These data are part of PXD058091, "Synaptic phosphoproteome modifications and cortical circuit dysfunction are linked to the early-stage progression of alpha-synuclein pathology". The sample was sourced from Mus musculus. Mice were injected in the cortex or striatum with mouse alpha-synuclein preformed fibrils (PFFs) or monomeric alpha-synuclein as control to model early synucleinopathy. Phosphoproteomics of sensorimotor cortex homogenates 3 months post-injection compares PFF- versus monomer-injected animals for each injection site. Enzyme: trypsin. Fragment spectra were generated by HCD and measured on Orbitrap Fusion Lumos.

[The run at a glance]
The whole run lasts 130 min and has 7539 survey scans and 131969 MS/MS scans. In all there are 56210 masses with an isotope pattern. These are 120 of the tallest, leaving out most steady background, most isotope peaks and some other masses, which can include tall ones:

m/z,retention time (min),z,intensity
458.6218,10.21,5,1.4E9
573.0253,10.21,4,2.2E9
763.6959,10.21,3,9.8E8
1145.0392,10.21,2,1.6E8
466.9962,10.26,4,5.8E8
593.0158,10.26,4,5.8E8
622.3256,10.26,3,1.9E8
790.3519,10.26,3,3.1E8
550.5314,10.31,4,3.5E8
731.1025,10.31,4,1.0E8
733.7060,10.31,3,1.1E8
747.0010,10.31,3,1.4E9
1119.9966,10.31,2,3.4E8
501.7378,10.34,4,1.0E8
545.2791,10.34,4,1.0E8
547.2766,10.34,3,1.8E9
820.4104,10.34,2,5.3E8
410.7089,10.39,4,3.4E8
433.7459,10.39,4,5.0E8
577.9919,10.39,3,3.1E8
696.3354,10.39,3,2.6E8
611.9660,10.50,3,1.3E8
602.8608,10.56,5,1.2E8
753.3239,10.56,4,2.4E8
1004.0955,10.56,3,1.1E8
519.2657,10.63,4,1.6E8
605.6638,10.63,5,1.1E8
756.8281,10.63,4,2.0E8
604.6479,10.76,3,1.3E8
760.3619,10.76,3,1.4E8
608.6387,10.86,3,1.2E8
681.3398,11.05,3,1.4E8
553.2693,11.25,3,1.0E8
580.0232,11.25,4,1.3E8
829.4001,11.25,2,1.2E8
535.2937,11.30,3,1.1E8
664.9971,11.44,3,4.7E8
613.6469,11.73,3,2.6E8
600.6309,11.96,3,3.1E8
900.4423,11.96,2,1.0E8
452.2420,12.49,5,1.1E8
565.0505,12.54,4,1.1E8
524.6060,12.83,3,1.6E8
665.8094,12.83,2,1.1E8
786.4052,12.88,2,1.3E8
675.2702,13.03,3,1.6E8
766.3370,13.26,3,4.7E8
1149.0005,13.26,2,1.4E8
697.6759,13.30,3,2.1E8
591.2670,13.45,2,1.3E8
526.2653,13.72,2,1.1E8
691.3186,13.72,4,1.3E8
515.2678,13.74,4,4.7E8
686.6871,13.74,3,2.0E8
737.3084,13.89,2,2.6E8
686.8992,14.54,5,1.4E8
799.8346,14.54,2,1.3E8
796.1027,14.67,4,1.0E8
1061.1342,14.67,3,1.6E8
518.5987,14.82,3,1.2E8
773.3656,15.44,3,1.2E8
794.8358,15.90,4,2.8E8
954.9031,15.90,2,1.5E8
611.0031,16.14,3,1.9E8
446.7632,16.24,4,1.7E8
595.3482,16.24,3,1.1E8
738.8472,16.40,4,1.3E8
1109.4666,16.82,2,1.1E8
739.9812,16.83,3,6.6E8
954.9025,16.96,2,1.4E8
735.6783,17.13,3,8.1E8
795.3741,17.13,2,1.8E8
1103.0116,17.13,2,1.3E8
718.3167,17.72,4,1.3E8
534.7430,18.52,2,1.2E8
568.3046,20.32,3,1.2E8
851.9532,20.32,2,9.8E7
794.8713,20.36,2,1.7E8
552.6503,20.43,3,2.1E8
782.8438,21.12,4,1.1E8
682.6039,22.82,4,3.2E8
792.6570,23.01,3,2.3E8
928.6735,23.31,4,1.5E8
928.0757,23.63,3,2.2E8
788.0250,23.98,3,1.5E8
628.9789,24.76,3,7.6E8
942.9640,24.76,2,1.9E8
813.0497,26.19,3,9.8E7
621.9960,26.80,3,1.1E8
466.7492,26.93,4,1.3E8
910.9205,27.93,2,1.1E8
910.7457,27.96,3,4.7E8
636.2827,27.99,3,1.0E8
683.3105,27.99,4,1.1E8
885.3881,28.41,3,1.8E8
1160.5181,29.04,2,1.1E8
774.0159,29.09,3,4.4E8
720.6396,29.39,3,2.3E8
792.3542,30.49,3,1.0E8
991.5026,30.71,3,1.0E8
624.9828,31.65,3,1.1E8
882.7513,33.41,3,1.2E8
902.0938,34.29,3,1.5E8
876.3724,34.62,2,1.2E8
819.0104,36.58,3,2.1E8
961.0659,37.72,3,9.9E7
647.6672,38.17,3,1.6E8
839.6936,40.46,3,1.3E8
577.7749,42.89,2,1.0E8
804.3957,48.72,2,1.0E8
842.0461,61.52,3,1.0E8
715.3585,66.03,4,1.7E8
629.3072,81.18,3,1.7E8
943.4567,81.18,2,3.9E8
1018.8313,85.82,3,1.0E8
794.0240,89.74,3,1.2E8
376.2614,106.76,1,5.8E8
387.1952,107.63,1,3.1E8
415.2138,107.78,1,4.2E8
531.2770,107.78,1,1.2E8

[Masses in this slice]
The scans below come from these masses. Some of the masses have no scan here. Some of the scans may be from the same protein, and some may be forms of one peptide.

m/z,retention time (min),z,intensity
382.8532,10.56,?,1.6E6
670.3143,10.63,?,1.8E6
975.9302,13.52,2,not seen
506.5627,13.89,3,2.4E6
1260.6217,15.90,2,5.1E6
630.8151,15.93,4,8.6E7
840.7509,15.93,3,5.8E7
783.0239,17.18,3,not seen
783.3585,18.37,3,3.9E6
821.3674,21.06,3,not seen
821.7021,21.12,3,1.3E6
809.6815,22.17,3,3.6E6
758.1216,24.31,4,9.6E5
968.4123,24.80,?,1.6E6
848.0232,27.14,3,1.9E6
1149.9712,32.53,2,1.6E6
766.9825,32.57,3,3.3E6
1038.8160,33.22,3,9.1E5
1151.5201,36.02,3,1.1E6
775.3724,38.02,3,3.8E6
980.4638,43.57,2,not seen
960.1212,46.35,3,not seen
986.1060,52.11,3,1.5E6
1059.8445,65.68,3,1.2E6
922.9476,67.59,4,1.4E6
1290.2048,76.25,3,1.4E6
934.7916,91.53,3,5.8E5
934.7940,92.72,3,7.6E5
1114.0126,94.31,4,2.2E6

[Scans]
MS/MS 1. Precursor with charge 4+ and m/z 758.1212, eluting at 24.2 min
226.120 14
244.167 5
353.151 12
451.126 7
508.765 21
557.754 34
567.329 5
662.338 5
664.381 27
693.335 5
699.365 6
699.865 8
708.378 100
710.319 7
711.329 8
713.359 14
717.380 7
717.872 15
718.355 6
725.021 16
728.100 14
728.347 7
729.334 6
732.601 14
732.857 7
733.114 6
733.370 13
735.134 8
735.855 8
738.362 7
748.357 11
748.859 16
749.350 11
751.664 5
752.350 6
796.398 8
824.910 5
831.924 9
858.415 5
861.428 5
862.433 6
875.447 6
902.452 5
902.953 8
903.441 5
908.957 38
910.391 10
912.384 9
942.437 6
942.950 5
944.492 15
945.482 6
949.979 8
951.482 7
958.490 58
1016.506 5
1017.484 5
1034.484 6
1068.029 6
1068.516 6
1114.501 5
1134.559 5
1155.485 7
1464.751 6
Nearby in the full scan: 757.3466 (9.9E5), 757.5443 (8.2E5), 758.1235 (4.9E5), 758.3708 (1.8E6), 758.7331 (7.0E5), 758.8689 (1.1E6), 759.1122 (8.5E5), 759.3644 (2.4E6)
Rank 1: TNHVSKEEAGVPRGEGPAVPGDT(ph)PPPTPR, good, 90%
Protein: Liprin-alpha-3 (Ppfia3, P60469)
Ion assignments: internal GPA (226.12), internal PGDT(ph) (451.13), y10-H3PO4^2 (508.77), y10^2 (557.75), y5 (567.33), y6 (664.38), y14-NH3^2 (711.33), y28^4 (732.86), y28^4+i (733.11), y28^4+2i (733.37), b7 (796.40), b16^2 (824.91), b18^2 (908.96), b19-NH3^2 (949.98), b19^2 (958.49), y10 (1114.50), b11-H2O (1134.56)

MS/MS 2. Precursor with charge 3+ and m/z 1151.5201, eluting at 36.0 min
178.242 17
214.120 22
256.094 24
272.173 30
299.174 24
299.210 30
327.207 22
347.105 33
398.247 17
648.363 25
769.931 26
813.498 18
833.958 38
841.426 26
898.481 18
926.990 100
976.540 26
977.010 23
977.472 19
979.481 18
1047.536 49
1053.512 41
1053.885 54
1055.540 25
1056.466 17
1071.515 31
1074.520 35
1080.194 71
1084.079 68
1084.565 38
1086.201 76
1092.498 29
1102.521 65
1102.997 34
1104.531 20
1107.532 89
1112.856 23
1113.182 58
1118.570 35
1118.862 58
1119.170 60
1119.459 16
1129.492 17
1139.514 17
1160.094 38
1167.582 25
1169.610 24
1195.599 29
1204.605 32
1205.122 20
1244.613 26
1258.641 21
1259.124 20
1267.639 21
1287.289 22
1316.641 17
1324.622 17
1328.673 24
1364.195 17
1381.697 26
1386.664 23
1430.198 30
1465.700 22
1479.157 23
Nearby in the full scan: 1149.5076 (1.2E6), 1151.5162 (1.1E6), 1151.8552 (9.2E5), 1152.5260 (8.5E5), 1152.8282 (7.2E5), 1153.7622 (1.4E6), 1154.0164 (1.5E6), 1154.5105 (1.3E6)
Rank 1: VGGLAS(ph)GTGSAT(ph)S(ph)GGTVGEQSRPGAQEQLATKPR, speculative, 30%; else VGGLASGT(ph)GSAT(ph)S(ph)GGTVGEQSRPGAQEQLATKPR, speculative, 20%; else VGGLAS(ph)GTGS(ph)ATS(ph)GGTVGEQSRPGAQEQLATKPR, speculative, 15%; else VGGLASGT(ph)GS(ph)ATS(ph)GGTVGEQSRPGAQEQLATKPR, speculative, 10%
The doubt is over which residue is modified.
Protein: Gap junction gamma-2 protein (Gjc2, Q8BQU6), if the peptide is right
Ion assignments for the first candidate: b3 (214.12), y2 (272.17), internal GGLA (299.17), a4 (299.21), b4 (327.21), b5 (398.25), y12^2 (648.36), y14^2 (769.93), y7 (813.50), y15^2 (833.96), y16^2 (898.48), y17^2 (926.99), y18^2 (976.54), y21^2 (1084.08), y22-H3PO4^2 (1118.57), precursor-H3PO4^3 (1118.86), y22^2 (1167.58), y24-H3PO4^2 (1244.61), y26-H3PO4^2 (1316.64), y29-H3PO4^2 (1479.16)

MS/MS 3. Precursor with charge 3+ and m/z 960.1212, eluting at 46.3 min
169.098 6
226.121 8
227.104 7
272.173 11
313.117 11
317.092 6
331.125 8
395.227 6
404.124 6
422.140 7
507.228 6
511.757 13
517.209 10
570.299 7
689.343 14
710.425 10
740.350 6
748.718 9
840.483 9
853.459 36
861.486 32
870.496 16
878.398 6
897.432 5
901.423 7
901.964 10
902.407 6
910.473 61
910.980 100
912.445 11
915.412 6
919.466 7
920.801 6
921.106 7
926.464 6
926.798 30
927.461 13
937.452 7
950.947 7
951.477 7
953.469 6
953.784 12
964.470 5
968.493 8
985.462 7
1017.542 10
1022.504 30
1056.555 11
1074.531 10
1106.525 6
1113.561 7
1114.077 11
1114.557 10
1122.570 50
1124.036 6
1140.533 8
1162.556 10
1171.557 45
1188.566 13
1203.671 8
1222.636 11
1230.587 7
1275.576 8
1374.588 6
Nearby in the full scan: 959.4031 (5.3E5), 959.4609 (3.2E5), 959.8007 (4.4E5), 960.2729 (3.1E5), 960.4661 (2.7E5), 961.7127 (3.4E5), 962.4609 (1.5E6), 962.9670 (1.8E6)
Rank 1: SSC(cam)SLPPSLTTSTLASPS(ph)PPSSGHSTPR picked at isotope +2, tentative, 50%; else SSC(cam)SLPPSLTTSTLAS(ph)PSPPSSGHSTPR picked at isotope +2, speculative, 10%
The doubt is over which residue is modified.
Protein: Liprin-alpha-3 (Ppfia3, P60469), if the peptide is right
Ion assignments for the first candidate: y2 (272.17), b3-H2O (317.09), b4-H2O (404.12), b4 (422.14), y10^2 (511.76), b5-H2O (517.21), y26^3 (901.42), y18-NH3^2 (915.41), precursor-H3PO4^3 (926.80), y10 (1022.50), y23-H3PO4^2 (1122.57), y23-H2O^2 (1162.56), y23^2 (1171.56), y25-H3PO4^2 (1222.64)

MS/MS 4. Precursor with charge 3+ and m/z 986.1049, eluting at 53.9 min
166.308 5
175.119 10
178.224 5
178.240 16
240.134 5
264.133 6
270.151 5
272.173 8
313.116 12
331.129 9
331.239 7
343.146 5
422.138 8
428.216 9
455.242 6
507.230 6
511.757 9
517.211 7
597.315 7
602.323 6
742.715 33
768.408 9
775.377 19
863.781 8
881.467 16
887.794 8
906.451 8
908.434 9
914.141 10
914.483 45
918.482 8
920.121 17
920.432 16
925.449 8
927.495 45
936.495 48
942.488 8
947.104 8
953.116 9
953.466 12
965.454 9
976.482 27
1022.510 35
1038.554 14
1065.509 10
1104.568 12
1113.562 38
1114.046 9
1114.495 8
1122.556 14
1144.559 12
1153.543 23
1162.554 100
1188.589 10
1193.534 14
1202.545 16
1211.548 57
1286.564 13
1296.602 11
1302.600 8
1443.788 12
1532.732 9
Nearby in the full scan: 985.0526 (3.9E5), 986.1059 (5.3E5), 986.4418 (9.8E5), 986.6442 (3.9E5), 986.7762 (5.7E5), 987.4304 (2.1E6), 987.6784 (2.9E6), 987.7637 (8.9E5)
Rank 1: SSC(cam)SLPPSLTTSTLAS(ph)PS(ph)PPSSGHSTPR, fair, 80%
Protein: Liprin-alpha-3 (Ppfia3, P60469), if the peptide is right
Ion assignments: y1 (175.12), y2 (272.17), b4 (422.14), y10^2 (511.76), b5-H2O (517.21), y5 (597.32), y9-NH3 (908.43), y9 (925.45), y19-H3PO4^2 (965.45), y10 (1022.51), y21-H3PO4^2 (1065.51), y21^2 (1114.50), y23-H3PO4^2 (1162.55), y12-H3PO4 (1188.59), y23-H2O^2 (1202.55), y23^2 (1211.55), y12 (1286.56), y25-H2O^2 (1302.60)

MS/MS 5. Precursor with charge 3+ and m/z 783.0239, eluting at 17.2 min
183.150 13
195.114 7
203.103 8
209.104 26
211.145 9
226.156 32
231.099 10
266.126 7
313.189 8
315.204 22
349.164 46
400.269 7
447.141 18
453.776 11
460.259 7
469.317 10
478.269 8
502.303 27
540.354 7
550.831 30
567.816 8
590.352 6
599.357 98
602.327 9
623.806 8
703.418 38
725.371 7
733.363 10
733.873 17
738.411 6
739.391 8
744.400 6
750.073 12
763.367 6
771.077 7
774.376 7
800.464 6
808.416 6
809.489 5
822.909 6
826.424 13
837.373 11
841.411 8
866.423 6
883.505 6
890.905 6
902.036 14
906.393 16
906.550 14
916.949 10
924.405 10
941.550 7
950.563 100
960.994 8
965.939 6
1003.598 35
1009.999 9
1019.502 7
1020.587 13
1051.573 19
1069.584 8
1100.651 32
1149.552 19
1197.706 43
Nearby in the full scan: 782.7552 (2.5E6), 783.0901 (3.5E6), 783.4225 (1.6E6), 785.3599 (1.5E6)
Rank 1: TESVTSGPLSPEGS(ph)PSKS(ph)PSKK, speculative, 15%; else TESVTSGPLSPEGSPSKS(ph)PS(ph)KK, speculative, 10%; else TESVTSGPLSPEGS(ph)PS(ph)KSPSKK, speculative, 5%; else TESVTSGPLS(ph)PEGSPSKS(ph)PSKK, speculative, 5%
The doubt is over which residue is modified.
Protein: Beta-adducin (Add2, Q9QYB8), if the peptide is right
Ion assignments for the first candidate: a2 (203.10), b2 (231.10), y16-H3PO4^2 (822.91), y7 (841.41), y17-H3PO4^2 (866.42), y17-H2O^2 (906.39), y18-H3PO4^2 (916.95), y18^2 (965.94), y20-H3PO4^2 (1010.00)

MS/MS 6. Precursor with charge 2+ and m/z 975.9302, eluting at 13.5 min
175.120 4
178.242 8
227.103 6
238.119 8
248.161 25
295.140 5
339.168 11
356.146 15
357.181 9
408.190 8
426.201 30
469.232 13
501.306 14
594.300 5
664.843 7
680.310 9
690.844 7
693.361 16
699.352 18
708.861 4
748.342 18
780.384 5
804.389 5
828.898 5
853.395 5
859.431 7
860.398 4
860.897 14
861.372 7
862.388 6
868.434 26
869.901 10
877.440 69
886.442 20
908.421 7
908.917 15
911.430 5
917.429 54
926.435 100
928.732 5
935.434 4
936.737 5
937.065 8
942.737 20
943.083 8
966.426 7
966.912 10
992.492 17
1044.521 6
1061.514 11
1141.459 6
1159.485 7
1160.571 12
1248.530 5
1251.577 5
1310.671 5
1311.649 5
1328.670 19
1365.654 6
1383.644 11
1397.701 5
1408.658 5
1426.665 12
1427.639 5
Rank 1: AGTKS(ph)PAVS(ph)PSKTSEDTK, good, 90%
Protein: Beta-adducin (Add2, Q9QYB8)
Ion assignments: y2 (248.16), y13-H3PO4^2 (664.84), y6 (680.31), y14-H3PO4^2 (748.34), y15^2 (861.37), y8-H2O (877.44), precursor-H2O^2 (966.91), y9 (992.49), y10-H3PO4 (1061.51), y10-H2O (1141.46), y10 (1159.49), y11-H3PO4 (1160.57), y13-H3PO4 (1328.67), y13-H2O (1408.66), y13 (1426.67)

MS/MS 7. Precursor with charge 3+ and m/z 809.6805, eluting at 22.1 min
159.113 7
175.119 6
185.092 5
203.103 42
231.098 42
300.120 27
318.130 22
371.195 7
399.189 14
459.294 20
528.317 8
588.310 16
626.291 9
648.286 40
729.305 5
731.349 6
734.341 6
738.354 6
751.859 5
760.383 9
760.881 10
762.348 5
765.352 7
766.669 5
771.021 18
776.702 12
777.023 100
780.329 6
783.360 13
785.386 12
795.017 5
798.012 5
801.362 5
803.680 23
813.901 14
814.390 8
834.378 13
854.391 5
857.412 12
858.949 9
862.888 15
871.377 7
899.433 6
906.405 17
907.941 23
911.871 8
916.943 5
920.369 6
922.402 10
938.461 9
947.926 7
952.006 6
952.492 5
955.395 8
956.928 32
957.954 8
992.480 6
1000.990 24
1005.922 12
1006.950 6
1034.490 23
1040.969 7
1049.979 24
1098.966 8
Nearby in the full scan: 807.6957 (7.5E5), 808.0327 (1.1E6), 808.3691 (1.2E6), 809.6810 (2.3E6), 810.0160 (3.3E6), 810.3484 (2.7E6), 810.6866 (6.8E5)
Rank 1: TESVTSGPLS(ph)PEGS(ph)PSKS(ph)PSKK, tentative, 60%; else TESVTSGPLSPEGS(ph)PS(ph)KS(ph)PSKK, speculative, 10%
The doubt is over which residue is modified.
Protein: Beta-adducin (Add2, Q9QYB8), if the peptide is right
Ion assignments for the first candidate: internal PS (185.09), a2 (203.10), b2 (231.10), b3-H2O (300.12), b3 (318.13), b4-H2O (399.19), y4 (459.29), y5-H3PO4 (528.32), y5 (626.29), y13-H3PO4^2 (729.31), precursor-H3PO4^3 (777.02), precursor-H2O^3 (803.68), y15-H3PO4^2 (834.38), y16-H3PO4^2 (862.89), y17-H3PO4^2 (906.41), y16^2 (911.87), y17^2 (955.40), y18-H3PO4^2 (956.93), y18^2 (1005.92), y20-H3PO4^2 (1049.98), y20^2 (1098.97)

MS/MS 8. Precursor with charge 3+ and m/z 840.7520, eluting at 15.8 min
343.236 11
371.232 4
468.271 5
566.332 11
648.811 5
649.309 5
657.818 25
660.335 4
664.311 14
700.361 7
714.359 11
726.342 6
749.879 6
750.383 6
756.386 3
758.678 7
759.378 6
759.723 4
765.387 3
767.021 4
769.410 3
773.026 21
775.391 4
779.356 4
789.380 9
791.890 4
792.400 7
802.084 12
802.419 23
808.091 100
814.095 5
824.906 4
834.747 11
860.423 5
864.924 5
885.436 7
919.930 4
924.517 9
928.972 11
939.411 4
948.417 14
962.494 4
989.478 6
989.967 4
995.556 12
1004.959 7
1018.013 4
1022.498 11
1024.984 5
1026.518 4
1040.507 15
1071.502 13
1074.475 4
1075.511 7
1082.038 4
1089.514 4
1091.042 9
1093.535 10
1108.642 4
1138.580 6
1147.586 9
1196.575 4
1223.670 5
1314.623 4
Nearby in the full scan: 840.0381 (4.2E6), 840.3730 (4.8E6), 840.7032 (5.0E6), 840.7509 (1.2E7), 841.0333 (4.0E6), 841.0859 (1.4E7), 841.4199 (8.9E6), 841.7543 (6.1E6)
Rank 1: KLEQEQEGEKDIATEKPGS(ph)PVK, firm, 99%
Protein: Beta-adducin (Add2, Q9QYB8)
Ion assignments: y3 (343.24), b3 (371.23), y6-H3PO4 (566.33), b11-H2O^2 (648.81), b11-NH3^2 (649.31), b11^2 (657.82), y6 (664.31), b12^2 (714.36), b13^2 (749.88), b13^2+i (750.38), b6 (756.39), b14-NH3^2 (791.89), y7 (792.40), precursor-H3PO4^3 (808.09), precursor-H2O^3 (834.75), b15^2 (864.92), b7 (885.44), y9-H3PO4 (924.52), b16^2 (928.97), y18-H3PO4^2 (962.49), y10-H3PO4 (995.56), y9 (1022.50), y19-H3PO4^2 (1026.52), b9 (1071.50), y19^2 (1075.51), b19^2 (1089.51), y20-H3PO4^2 (1091.04), y10 (1093.54), y11-H3PO4 (1108.64), b21-H3PO4^2 (1138.58), y21-H3PO4^2 (1147.59), y21^2 (1196.58), y12-H3PO4 (1223.67), b11 (1314.62)

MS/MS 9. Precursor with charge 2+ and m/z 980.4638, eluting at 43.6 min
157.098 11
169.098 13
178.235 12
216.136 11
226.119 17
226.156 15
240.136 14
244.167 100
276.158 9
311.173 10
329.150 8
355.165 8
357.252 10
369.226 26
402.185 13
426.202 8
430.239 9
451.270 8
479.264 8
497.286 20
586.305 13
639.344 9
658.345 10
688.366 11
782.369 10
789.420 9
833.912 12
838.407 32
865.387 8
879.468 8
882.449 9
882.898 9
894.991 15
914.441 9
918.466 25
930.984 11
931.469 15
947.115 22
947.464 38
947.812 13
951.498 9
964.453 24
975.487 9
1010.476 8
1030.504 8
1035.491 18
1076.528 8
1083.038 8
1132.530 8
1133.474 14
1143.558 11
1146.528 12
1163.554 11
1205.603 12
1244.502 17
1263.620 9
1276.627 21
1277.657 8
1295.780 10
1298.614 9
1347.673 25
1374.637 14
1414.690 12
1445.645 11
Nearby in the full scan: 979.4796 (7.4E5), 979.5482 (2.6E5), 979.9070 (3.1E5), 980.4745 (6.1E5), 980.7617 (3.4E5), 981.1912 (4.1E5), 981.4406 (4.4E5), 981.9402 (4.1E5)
Rank 1: MAQALALQAGS(ph)PEDGAPPR, firm, 99%
Protein: Liprin-alpha-3 (Ppfia3, P60469)
Ion assignments: internal GAP (226.12), y3 (369.23), b4 (402.19), y5 (497.29), b6 (586.31), y8 (838.41), precursor-H3PO4^2 (931.47), y10-H3PO4 (964.45), y11-H3PO4 (1035.49), y11 (1133.47), y12-H3PO4 (1163.55), y12-NH3 (1244.50), y13-H3PO4 (1276.63), y14-H3PO4 (1347.67), y13 (1374.64), y14 (1445.65)

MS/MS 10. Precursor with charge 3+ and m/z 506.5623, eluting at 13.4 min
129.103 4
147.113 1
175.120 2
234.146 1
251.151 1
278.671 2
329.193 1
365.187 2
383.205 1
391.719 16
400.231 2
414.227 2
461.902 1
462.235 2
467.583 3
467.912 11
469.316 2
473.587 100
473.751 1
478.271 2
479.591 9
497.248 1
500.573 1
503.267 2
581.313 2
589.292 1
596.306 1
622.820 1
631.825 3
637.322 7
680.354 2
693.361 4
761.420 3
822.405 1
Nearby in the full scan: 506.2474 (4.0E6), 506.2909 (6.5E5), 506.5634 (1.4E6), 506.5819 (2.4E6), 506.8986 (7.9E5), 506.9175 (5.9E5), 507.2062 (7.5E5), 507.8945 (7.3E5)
Rank 1: SRS(ph)PSTESQLMSK, tentative, 55%; else S(ph)RSPSTESQLMSK, speculative, 20%; else SRSPS(ph)TESQLMSK, speculative, 10%
The doubt is over which residue is modified.
Protein: Beta-adducin (Add2, Q9QYB8)
Ion assignments for the first candidate: y1-H2O (129.10), y1 (147.11), y2 (234.15), y3 (365.19), y8^2 (462.24), y4 (478.27), b5-H3PO4 (497.25), y6 (693.36), y7 (822.41)

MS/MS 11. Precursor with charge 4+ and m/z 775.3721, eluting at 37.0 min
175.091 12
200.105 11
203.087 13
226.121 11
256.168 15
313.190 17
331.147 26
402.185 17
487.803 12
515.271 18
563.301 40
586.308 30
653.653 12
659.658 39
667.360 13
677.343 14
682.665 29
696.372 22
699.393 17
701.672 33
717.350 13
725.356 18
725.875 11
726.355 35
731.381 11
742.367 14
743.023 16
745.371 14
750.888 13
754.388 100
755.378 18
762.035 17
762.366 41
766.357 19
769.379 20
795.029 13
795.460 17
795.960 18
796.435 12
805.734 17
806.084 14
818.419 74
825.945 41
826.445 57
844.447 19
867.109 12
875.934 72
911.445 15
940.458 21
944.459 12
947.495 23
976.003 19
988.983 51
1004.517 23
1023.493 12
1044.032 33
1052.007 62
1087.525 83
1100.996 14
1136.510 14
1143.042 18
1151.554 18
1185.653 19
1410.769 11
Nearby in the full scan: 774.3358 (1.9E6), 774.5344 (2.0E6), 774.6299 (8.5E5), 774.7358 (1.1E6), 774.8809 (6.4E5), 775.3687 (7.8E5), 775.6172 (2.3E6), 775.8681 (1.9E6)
Rank 1: MAQALALQAGS(ph)PEDGAPPRGSESTPDSLHK, good, 90%
Protein: Liprin-alpha-3 (Ppfia3, P60469)
Ion assignments: a2 (175.09), internal AQ (200.11), b2 (203.09), internal GAP (226.12), internal ALA (256.17), internal QAL (313.19), b3 (331.15), b4 (402.19), b5 (515.27), b6 (586.31), y19^3 (659.66), y6 (696.37), b7 (699.39), y14^2 (754.39), y16^2 (818.42), y17^2 (875.93), y18^2 (940.46), y19^2 (988.98), y20-H3PO4^2 (1023.49), y21-H3PO4^2 (1052.01), y22-H3PO4^2 (1087.53), y21^2 (1101.00), y22^2 (1136.51), y23-H3PO4^2 (1151.55)

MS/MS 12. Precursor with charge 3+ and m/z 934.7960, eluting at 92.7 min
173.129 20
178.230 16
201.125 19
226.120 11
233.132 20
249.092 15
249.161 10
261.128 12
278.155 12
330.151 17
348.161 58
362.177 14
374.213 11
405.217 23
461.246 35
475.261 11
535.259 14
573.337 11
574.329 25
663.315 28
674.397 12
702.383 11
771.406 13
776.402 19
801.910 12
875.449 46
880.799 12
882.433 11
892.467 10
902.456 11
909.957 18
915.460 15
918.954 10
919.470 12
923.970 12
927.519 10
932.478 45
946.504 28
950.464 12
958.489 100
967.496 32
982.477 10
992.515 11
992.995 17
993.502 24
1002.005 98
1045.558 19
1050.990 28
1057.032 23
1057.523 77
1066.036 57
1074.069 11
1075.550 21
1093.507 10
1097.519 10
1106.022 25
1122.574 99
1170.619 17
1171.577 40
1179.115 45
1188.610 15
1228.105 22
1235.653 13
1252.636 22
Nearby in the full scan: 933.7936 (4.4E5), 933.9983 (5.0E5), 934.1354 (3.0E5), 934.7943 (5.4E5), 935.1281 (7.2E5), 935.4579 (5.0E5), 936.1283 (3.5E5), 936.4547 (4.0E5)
Rank 1: VTM(ox)ILQSPS(ph)FREELEGLIQEQMK, tentative, 55%; else VTM(ox)ILQS(ph)PSFREELEGLIQEQMK, tentative, 45%
The doubt is over which residue is modified.
Protein: Beta-adducin (Add2, Q9QYB8)
Ion assignments for the first candidate: a2 (173.13), b2 (201.13), internal TM(ox) (249.09), y2-NH3 (261.13), y2 (278.16), b3-H2O (330.15), b3 (348.16), internal TM(ox)I (362.18), internal M(ox)IL (374.21), b4 (461.25), internal TM(ox)IL (475.26), y4 (535.26), b5 (574.33), y5 (663.32), a6 (674.40), b6 (702.38), b7-H2O (771.41), y6 (776.40), y13^2 (801.91), y14^2 (875.45), y15-H3PO4^2 (909.96), y8 (946.50), y16-H3PO4^2 (958.49), y17-H3PO4^2 (1002.01), y17^2 (1050.99), y9-H2O (1057.52), y18-H3PO4^2 (1066.04), y9 (1075.55), y18-H2O^2 (1106.02), y19-H3PO4^2 (1122.57), y10-H2O (1170.62), y19^2 (1171.58), y20-H3PO4^2 (1179.12), y20^2 (1228.11), y21-H3PO4^2 (1252.64)

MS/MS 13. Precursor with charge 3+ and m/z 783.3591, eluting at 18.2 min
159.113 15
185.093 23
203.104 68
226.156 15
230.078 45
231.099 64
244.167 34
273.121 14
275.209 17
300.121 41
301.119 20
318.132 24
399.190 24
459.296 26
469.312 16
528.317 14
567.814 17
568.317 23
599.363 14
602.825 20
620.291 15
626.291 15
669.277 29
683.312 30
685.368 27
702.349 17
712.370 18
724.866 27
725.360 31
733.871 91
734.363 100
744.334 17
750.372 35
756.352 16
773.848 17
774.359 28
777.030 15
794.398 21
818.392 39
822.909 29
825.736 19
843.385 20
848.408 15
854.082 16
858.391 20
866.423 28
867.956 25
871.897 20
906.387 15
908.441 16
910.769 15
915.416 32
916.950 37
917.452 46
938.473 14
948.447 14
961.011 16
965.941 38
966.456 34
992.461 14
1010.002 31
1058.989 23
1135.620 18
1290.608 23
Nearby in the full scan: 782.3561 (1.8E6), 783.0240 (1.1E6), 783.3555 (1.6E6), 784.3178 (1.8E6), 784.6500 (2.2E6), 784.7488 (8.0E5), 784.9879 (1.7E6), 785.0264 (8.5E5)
Rank 1: TESVTSGPLSPEGS(ph)PSKS(ph)PSKK picked at isotope +1, good, 85%; else TESVTSGPLS(ph)PEGSPSKS(ph)PSKK picked at isotope +1, speculative, 10%
The doubt is over which residue is modified.
Protein: Beta-adducin (Add2, Q9QYB8)
Ion assignments for the first candidate: a2 (203.10), b2 (231.10), y2 (275.21), b3-H2O (300.12), b3 (318.13), b4-H2O (399.19), y4 (459.30), y5-H3PO4 (528.32), y5 (626.29), precursor-H3PO4^3 (750.37), y15-H3PO4^2 (794.40), y16-H3PO4^2 (822.91), y15^2 (843.39), y17-H3PO4^2 (866.42), y16^2 (871.90), y17^2 (915.42), y18-H3PO4^2 (916.95), y18-H3PO4^2+i (917.45), y8 (938.47), y18^2 (965.94), y20-H3PO4^2 (1010.00), y20^2 (1058.99), y12-H3PO4 (1290.61)

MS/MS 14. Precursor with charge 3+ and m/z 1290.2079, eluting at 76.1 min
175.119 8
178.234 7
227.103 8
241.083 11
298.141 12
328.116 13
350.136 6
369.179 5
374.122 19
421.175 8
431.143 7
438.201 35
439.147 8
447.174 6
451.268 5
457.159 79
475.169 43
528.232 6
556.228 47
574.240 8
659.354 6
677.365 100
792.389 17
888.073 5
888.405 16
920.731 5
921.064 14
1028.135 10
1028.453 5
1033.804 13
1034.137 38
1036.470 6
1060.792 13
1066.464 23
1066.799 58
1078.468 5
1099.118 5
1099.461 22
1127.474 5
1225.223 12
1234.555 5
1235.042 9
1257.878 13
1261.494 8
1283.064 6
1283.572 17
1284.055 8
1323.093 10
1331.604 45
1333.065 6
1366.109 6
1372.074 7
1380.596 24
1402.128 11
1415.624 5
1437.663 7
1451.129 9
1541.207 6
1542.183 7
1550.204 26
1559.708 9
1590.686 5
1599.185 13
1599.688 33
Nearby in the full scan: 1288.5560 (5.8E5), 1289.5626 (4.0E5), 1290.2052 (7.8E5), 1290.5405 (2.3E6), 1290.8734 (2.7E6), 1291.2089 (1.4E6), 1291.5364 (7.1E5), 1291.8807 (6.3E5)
Rank 1: (ac)-SEDTVPEAAS(ph)PPPSQGQHYFDRFS(ph)EDDPEYLR, good, 85%
Protein: Beta-adducin (Add2, Q9QYB8)
Ion assignments: y1 (175.12), internal PE (227.10), b2-H2O (241.08), internal PEA (298.14), internal DDP (328.12), internal PEAA (369.18), b3 (374.12), a4 (447.17), y3 (451.27), b4-H2O (457.16), b4 (475.17), b5-H2O (556.23), b5 (574.24), y5-H2O (659.35), y5 (677.37), y6 (792.39), y8 (1036.47), y17-H3PO4^2 (1078.47), y17^2 (1127.47), y20-H3PO4^2 (1234.56), y22-H3PO4^2 (1331.60), y22-NH3^2 (1372.07), y22^2 (1380.60), y27-H3PO4^2 (1599.19), y27-H3PO4^2+i (1599.69)

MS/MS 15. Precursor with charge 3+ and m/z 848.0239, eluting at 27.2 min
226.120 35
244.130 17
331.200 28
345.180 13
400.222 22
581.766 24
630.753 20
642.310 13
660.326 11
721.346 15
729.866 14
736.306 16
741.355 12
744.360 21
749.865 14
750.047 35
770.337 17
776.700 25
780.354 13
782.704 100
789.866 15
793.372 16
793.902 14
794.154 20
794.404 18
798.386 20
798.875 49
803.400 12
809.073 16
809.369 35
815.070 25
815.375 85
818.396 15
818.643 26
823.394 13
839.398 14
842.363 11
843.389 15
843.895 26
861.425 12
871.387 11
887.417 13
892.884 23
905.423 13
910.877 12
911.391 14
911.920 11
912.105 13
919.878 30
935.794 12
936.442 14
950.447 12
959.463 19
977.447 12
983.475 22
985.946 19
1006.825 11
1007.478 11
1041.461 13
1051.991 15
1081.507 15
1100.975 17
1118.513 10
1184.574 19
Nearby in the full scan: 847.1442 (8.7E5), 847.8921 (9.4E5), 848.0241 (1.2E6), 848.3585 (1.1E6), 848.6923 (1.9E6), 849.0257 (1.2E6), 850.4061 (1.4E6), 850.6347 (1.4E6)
Rank 1: DKTESVTSGPLS(ph)PEGS(ph)PSKS(ph)PSK, fair, 65%; else DKTESVTSGPLS(ph)PEGSPS(ph)KS(ph)PSK, speculative, 15%
The doubt is over which residue is modified.
Protein: Beta-adducin (Add2, Q9QYB8), if the peptide is right
Ion assignments for the first candidate: b2-H2O (226.12), b2 (244.13), y3 (331.20), b3 (345.18), y4-H3PO4 (400.22), y11-H3PO4^2 (581.77), y11^2 (630.75), b6-H2O (642.31), b6 (660.33), y14-H3PO4^2 (770.34), precursor-H3PO4^3 (815.38), y16-H3PO4^2 (842.36), b9-H2O (887.42), y17-H3PO4^2 (892.88), b9 (905.42), y19-H3PO4^2 (985.95), y21-H3PO4^2 (1100.98), b12-H3PO4 (1184.57)

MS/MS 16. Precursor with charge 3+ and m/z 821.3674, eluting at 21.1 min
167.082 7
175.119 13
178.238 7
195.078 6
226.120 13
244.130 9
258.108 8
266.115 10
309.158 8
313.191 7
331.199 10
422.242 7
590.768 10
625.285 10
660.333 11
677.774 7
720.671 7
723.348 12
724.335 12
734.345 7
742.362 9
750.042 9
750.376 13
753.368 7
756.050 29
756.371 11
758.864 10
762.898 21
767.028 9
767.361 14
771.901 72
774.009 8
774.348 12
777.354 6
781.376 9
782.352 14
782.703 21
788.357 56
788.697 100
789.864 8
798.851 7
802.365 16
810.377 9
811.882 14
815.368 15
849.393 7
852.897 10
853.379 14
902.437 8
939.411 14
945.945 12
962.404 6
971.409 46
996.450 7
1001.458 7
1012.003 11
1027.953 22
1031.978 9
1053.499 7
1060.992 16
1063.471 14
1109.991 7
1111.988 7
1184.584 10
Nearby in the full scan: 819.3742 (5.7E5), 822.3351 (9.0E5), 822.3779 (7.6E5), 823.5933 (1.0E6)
Rank 1: DKTESVTSGPLS(ph)PEGSPSKS(ph)PSK, tentative, 60%; else DKTESVTSGPLSPEGS(ph)PSKS(ph)PSK, speculative, 10%; else DKTESVTSGPLS(ph)PEGSPS(ph)KSPSK, speculative, 10%
The doubt is over which residue is modified.
Protein: Beta-adducin (Add2, Q9QYB8)
Ion assignments for the first candidate: b2-H2O (226.12), b2 (244.13), y3-H2O (313.19), y3 (331.20), y11^2 (590.77), y15-H3PO4^2 (758.86), y7 (810.38), precursor-H2O^3 (815.37), y17-H3PO4^2 (852.90), y18-H3PO4^2 (902.44), y19-H3PO4^2 (945.95), y21-H3PO4^2 (1060.99), y21^2 (1109.99), b12-H3PO4 (1184.58)

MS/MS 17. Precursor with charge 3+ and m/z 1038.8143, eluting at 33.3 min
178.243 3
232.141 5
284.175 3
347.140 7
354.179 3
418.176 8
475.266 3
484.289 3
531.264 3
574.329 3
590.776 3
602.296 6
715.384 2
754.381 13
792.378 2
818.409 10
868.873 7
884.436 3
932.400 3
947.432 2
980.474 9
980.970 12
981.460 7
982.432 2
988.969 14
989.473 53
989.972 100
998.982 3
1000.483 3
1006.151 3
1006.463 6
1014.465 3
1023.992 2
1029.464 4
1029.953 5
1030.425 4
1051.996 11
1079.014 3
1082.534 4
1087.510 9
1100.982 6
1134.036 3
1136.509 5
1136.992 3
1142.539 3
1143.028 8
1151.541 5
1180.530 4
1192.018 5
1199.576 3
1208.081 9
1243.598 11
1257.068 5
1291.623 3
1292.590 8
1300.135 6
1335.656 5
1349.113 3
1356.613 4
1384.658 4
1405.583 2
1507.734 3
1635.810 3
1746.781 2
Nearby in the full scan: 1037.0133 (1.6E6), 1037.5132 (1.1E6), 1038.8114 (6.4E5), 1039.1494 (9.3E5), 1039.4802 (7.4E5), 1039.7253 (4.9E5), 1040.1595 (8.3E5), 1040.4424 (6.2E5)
Against scan 11, the neutral mass is about 15.96 Da heavier. Recurring here: scan 11's y14^2, y16^2, y19^2, y21^2 and y22^2.
Rank 1: M(ox)AQALALQAGS(ph)PEDGAPPRGSESTPDSLHK, good, 90%
Protein: Liprin-alpha-3 (Ppfia3, P60469)
Ion assignments: y2 (284.18), b3 (347.14), b4-CH4SO (354.18), b4 (418.18), y4 (484.29), b5 (531.26), b6 (602.30), b7 (715.38), y14^2 (754.38), y16^2 (818.41), y8 (884.44), y19^2 (988.97), precursor-H3PO4^3 (1006.15), y21-H3PO4^2 (1052.00), y22-H3PO4^2 (1087.51), y21^2 (1100.98), y22^2 (1136.51), y23-H3PO4^2 (1151.54), y23-NH3^2 (1192.02), y24-H3PO4^2 (1208.08), y25-H3PO4^2 (1243.60), y24^2 (1257.07), y25^2 (1292.59), y26-H3PO4^2 (1300.14), y27-H3PO4^2 (1335.66), y26^2 (1349.11), y27^2 (1384.66), y14 (1507.73), y16 (1635.81)

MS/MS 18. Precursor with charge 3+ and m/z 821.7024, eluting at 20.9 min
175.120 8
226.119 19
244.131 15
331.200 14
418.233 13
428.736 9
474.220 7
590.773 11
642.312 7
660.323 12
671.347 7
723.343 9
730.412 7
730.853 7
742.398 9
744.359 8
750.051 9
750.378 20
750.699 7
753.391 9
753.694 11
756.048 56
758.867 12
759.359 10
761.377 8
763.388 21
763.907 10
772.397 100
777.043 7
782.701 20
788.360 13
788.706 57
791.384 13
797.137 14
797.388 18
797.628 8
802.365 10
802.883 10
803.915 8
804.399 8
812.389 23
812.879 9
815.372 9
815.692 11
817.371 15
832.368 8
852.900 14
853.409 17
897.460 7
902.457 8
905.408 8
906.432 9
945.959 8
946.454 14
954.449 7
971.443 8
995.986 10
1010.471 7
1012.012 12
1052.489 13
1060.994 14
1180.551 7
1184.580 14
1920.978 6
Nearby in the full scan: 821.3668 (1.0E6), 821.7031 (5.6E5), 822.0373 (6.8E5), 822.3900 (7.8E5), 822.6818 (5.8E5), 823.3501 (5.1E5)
Rank 1: DKTESVTSGPLS(ph)PEGS(ph)PSKSPSK picked at isotope +1, good, 90%; else DKTESVTS(ph)GPLSPEGS(ph)PSKSPSK picked at isotope +1, speculative, 5%
The doubt is over which residue is modified.
Protein: Beta-adducin (Add2, Q9QYB8)
Ion assignments for the first candidate: b2-H2O (226.12), b2 (244.13), y3 (331.20), y4 (418.23), y9-H3PO4^2 (428.74), b4 (474.22), y11^2 (590.77), b6-H2O (642.31), b6 (660.32), y7 (730.41), b7-NH3 (744.36), y15-H3PO4^2 (758.87), b7 (761.38), precursor-H3PO4^3 (788.71), y16-H3PO4^2 (802.37), precursor-H2O^3 (815.37), precursor-NH3^3 (815.69), y17-H3PO4^2 (852.90), b9 (905.41), y19-H3PO4^2 (945.96), y19-H3PO4^2+i (946.45), y9 (954.45), y20-H3PO4^2 (1010.47), y21-H3PO4^2 (1060.99), y11 (1180.55), b12-H3PO4 (1184.58)

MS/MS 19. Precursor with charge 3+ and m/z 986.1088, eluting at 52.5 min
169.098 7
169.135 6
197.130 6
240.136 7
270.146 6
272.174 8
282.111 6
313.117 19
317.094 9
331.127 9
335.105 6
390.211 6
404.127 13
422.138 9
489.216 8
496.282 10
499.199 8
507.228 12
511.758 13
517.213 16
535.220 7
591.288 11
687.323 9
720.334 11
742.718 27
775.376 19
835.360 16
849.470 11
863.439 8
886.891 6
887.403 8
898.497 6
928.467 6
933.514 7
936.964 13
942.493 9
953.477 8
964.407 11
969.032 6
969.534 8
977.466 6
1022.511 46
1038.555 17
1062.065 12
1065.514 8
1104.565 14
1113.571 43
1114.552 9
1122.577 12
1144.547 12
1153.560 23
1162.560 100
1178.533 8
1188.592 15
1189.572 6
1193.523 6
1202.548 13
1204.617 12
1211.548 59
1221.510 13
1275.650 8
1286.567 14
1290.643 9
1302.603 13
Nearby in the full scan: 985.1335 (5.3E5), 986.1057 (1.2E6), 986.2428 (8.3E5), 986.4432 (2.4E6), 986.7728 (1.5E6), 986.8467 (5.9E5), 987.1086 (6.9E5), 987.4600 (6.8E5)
Rank 1: SSC(cam)SLPPSLTTSTLAS(ph)PS(ph)PPSSGHSTPR, fair, 75%
Protein: Liprin-alpha-3 (Ppfia3, P60469), if the peptide is right
Ion assignments: y2 (272.17), b3-H2O (317.09), b3 (335.11), b4-H2O (404.13), b4 (422.14), internal PPSLT (496.28), a5 (507.23), y10^2 (511.76), b5-H2O (517.21), b5 (535.22), y10 (1022.51), y21-H3PO4^2 (1065.51), y23-H3PO4^2 (1162.56), y12-H3PO4 (1188.59), y23-H2O^2 (1202.55), y23^2 (1211.55), y12 (1286.57), y25-H2O^2 (1302.60)

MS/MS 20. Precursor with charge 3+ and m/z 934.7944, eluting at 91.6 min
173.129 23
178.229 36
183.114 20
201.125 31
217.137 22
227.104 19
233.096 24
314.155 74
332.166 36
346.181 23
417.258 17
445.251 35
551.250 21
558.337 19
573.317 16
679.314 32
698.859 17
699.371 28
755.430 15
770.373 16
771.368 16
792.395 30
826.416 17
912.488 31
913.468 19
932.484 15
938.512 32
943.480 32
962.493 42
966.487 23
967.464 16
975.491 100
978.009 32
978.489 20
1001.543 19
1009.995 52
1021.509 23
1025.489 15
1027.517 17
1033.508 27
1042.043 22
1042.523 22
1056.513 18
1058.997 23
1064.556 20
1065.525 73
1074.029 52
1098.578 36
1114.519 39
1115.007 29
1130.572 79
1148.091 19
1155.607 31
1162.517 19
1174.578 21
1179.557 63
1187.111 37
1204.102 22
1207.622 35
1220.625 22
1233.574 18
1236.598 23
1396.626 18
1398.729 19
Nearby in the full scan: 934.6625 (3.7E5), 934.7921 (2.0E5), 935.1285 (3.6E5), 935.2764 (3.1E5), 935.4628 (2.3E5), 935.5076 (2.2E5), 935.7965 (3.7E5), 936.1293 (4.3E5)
Rank 1: VTMILQS(ph)PSFREELEGLIQEQM(ox)K, good, 85%; else VTMILQSPS(ph)FREELEGLIQEQM(ox)K, speculative, 5%
The doubt is over which residue is modified.
Protein: Beta-adducin (Add2, Q9QYB8)
Ion assignments for the first candidate: a2 (173.13), b2-H2O (183.11), b2 (201.13), internal TM (233.10), b3-H2O (314.16), b3 (332.17), internal TMI (346.18), a4 (417.26), b4 (445.25), y4 (551.25), b5 (558.34), y5 (679.31), b7-H3PO4 (755.43), y6 (792.40), y8 (962.49), y16-H2O^2 (966.49), y16^2 (975.49), y17-H3PO4^2 (1010.00), y17^2 (1059.00), y18-H3PO4^2 (1074.03), y18-NH3^2 (1114.52), y19-H3PO4^2 (1130.57), y19^2 (1179.56), y20-H3PO4^2 (1187.11)

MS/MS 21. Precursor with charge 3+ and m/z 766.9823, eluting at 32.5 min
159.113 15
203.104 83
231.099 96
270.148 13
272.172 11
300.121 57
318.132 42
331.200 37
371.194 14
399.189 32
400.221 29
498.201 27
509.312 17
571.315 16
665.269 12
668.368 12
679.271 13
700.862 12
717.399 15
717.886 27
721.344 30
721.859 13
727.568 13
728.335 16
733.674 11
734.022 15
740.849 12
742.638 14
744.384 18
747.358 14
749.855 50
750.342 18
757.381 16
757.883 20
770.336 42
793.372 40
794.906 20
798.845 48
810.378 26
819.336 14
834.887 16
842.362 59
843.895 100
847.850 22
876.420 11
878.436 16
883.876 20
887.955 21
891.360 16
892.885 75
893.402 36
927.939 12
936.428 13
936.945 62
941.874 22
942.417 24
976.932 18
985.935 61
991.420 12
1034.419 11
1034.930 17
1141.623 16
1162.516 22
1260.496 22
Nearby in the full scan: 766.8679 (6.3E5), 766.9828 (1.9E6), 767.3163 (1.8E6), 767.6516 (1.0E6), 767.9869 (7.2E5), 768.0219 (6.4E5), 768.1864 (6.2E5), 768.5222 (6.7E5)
Rank 1: TESVTSGPLS(ph)PEGS(ph)PSKS(ph)PSK, good, 90%
Protein: Beta-adducin (Add2, Q9QYB8)
Ion assignments: a2 (203.10), b2 (231.10), b3-H2O (300.12), b3 (318.13), y3 (331.20), b4-H2O (399.19), y4-H3PO4 (400.22), y4 (498.20), y12-H3PO4^2 (665.27), y14-H3PO4^2 (770.34), y15-H3PO4^2 (798.85), y7 (810.38), y14^2 (819.34), y16-H3PO4^2 (842.36), y15^2 (847.85), y16^2 (891.36), y17-H3PO4^2 (892.89), y9-H3PO4 (936.43), y17^2 (941.87), y18-H3PO4^2 (942.42), y19-H3PO4^2 (985.94), y18^2 (991.42), y9 (1034.42), y19^2 (1034.93), y11-H3PO4 (1162.52), y11 (1260.50)

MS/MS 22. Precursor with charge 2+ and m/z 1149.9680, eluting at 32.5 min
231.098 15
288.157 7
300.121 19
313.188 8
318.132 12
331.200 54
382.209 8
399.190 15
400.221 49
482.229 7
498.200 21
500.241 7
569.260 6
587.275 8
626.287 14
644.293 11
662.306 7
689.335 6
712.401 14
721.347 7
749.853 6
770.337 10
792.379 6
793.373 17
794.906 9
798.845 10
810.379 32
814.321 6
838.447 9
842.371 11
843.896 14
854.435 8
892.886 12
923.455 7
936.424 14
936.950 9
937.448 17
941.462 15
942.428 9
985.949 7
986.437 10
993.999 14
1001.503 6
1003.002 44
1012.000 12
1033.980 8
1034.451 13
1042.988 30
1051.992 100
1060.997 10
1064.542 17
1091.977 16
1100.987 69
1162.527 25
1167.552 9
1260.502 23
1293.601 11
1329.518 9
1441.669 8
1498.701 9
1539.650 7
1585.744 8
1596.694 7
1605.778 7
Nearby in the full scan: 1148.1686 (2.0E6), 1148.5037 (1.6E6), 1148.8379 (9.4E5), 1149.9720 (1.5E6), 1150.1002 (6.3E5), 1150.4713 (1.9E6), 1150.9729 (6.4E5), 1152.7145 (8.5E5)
Same neutral mass as scan 21, in a different charge state and at about the same time. Shared peaks include scan 21's b2, b3, y3, y4, y7 and y11.
Rank 1: TESVTSGPLS(ph)PEGS(ph)PSKS(ph)PSK, firm, 98%
Protein: Beta-adducin (Add2, Q9QYB8)
Ion assignments: b2 (231.10), internal SVT (288.16), b3-H2O (300.12), y3-H2O (313.19), b3 (318.13), y3 (331.20), b4-H2O (399.19), y4-H3PO4 (400.22), y4 (498.20), b5-H2O (500.24), b6-H2O (587.28), y5 (626.29), b7-H2O (644.29), b7 (662.31), y7-H3PO4 (712.40), y14-H3PO4^2 (770.34), y7-H2O (792.38), y15-H3PO4^2 (798.85), y7 (810.38), y16-H3PO4^2 (842.37), b9-H2O (854.44), y17-H3PO4^2 (892.89), y9-H3PO4 (936.42), b10-H3PO4 (941.46), y18-H3PO4^2 (942.43), y19-H3PO4^2 (985.95), precursor-H3PO4^2 (1100.99), y11-H3PO4 (1162.53), b12-H3PO4 (1167.55), y11 (1260.50), y12-H3PO4 (1329.52), y14-H3PO4 (1539.65), y15-H3PO4 (1596.69)

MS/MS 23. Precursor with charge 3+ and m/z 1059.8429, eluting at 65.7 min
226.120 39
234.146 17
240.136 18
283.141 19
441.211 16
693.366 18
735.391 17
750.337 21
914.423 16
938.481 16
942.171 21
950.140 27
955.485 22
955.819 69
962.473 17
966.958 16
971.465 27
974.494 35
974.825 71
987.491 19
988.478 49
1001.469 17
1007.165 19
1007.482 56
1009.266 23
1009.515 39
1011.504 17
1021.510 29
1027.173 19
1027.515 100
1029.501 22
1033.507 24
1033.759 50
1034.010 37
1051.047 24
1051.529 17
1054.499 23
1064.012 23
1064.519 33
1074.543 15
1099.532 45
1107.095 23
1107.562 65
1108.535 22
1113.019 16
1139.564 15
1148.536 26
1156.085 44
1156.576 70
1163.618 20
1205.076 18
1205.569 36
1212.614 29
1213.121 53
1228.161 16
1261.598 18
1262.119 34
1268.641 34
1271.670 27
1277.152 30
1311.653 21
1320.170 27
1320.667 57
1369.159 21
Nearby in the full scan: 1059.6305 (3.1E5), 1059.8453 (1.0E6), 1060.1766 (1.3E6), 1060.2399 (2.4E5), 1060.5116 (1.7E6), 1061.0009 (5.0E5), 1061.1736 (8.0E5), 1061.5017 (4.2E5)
Rank 1: SAGPQSQLLASVIAEKS(ph)RS(ph)PSTESQLMSK, tentative, 50%; else SAGPQSQLLASVIAEKSRS(ph)PS(ph)TESQLMSK, speculative, 10%; else SAGPQSQLLASVIAEKSRS(ph)PST(ph)ESQLMSK, speculative, 10%
The doubt is over which residue is modified.
Protein: Beta-adducin (Add2, Q9QYB8), if the peptide is right
Ion assignments for the first candidate: y2 (234.15), b5 (441.21), y6 (693.37), y13-H3PO4^2 (750.34), y16-H3PO4^2 (914.42), precursor-H3PO4^3 (1027.17), y19-H3PO4^2 (1064.01), y19-H3PO4^2+i (1064.52), y20-H3PO4^2 (1099.53), y10 (1107.56), y19^2 (1113.02), y20^2 (1148.54), y21-H3PO4^2 (1156.09), y21^2 (1205.08), y21^2+i (1205.57), y22-H3PO4^2 (1212.61), y22-H3PO4^2+i (1213.12), y22^2 (1261.60), y24-H3PO4^2 (1320.17), y24-H3PO4^2+i (1320.67), y24^2 (1369.16)

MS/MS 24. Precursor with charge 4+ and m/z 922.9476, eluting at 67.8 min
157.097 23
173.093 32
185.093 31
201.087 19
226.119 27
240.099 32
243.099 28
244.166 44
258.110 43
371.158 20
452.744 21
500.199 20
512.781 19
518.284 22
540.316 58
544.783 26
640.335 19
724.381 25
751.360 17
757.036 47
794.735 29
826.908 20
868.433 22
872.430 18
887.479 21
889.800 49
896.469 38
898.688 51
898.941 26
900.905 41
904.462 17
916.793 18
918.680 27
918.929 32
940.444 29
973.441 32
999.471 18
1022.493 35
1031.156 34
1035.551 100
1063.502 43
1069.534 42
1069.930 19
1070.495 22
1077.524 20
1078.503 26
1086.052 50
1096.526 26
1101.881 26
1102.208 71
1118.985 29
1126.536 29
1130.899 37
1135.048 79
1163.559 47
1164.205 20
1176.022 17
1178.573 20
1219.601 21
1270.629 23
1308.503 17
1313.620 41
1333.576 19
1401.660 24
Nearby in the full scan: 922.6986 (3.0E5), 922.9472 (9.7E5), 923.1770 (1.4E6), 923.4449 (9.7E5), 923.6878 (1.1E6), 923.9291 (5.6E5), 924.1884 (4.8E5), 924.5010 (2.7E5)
Rank 1: EAPSPLMIHSPQMPQFQSLTHQS(ph)PPQQNVQPK picked at isotope +1, speculative, 35%; else EAPSPLMIHSPQMPQFQS(ph)LTHQSPPQQNVQPK picked at isotope +1, speculative, 15%; else EAPSPLMIHSPQMPQFQSLT(ph)HQSPPQQNVQPK picked at isotope +1, speculative, 5%
The doubt is over which residue is modified.
Protein: Bromodomain-containing protein 4 (Brd4, Q9ESU6), if the peptide is right
Ion assignments for the first candidate: a2 (173.09), b2 (201.09), y2 (244.17), y9^2 (518.28), y19^3 (757.04), y16-NH3^2 (940.44), y17^2 (1022.49), y9 (1035.55), y27^3 (1069.53), y18-H2O^2 (1077.52), y19-H3PO4^2 (1086.05), y28^3 (1101.88), y28^3+i (1102.21), y19-NH3^2 (1126.54), y19^2 (1135.05), b12-H2O (1270.63), b13-H2O (1401.66)

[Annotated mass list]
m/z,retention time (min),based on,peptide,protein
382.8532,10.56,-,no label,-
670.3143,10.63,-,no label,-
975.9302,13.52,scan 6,AGTKS(ph)PAVS(ph)PSKTSEDTK,Add2
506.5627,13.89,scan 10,SRS(ph)PSTESQLMSK (site uncertain),Add2
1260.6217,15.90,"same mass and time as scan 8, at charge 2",KLEQEQEGEKDIATEKPGS(ph)PVK,Add2
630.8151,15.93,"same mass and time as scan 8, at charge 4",KLEQEQEGEKDIATEKPGS(ph)PVK,Add2
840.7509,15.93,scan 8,KLEQEQEGEKDIATEKPGS(ph)PVK,Add2
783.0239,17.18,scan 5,TESVTSGPLSPEGS(ph)PSKS(ph)PSKK (only a guess),"Add2, if the peptide is right"
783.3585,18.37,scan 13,TESVTSGPLSPEGS(ph)PSKS(ph)PSKK picked at isotope +1 (site uncertain),Add2
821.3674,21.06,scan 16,DKTESVTSGPLS(ph)PEGSPSKS(ph)PSK (site uncertain),Add2
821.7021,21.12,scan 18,DKTESVTSGPLS(ph)PEGS(ph)PSKSPSK picked at isotope +1 (site uncertain),Add2
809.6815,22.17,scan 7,TESVTSGPLS(ph)PEGS(ph)PSKS(ph)PSKK (uncertain),"Add2, if the peptide is right"
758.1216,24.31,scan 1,TNHVSKEEAGVPRGEGPAVPGDT(ph)PPPTPR,Ppfia3
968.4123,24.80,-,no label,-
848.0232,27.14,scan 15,DKTESVTSGPLS(ph)PEGS(ph)PSKS(ph)PSK (uncertain),"Add2, if the peptide is right"
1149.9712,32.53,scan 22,TESVTSGPLS(ph)PEGS(ph)PSKS(ph)PSK,Add2
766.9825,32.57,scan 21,TESVTSGPLS(ph)PEGS(ph)PSKS(ph)PSK,Add2
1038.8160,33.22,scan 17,M(ox)AQALALQAGS(ph)PEDGAPPRGSESTPDSLHK,Ppfia3
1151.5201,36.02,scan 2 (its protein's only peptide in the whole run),VGGLAS(ph)GTGSAT(ph)S(ph)GGTVGEQSRPGAQEQLATKPR (only a guess),"Gjc2, if the peptide is right (rests on one peptide)"
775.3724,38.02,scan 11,MAQALALQAGS(ph)PEDGAPPRGSESTPDSLHK,Ppfia3
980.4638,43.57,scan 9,MAQALALQAGS(ph)PEDGAPPR,Ppfia3
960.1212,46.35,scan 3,SSC(cam)SLPPSLTTSTLASPS(ph)PPSSGHSTPR picked at isotope +2 (only a guess),"Ppfia3, if the peptide is right"
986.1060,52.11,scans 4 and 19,SSC(cam)SLPPSLTTSTLAS(ph)PS(ph)PPSSGHSTPR (uncertain),"Ppfia3, if the peptide is right"
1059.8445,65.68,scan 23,SAGPQSQLLASVIAEKS(ph)RS(ph)PSTESQLMSK (uncertain),"Add2, if the peptide is right"
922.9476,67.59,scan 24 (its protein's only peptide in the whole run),EAPSPLMIHSPQMPQFQSLTHQS(ph)PPQQNVQPK picked at isotope +1 (only a guess),"Brd4, if the peptide is right (rests on one peptide)"
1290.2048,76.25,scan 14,(ac)-SEDTVPEAAS(ph)PPPSQGQHYFDRFS(ph)EDDPEYLR,Add2
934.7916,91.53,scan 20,VTMILQS(ph)PSFREELEGLIQEQM(ox)K (site uncertain),Add2
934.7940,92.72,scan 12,VTM(ox)ILQSPS(ph)FREELEGLIQEQMK (site uncertain),Add2
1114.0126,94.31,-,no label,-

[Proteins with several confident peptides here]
- Scans 1, 9, 11 and 17: 3 peptides of Liprin-alpha-3 (Ppfia3, P60469). These scans cover residues 692-720 and 727-756 of its 1194 residues. Scans 3, 4 and 19 may belong here too.
- Scans 6, 8, 10, 12, 13, 14, 16, 18, 20, 21 and 22: 8 peptides of Beta-adducin (Add2, Q9QYB8). These scans cover residues 2-33, 54-76, 528-540, 576-597, 610-627 and 681-704 of its 725 residues. Scans 5, 7, 15 and 23 may belong here too.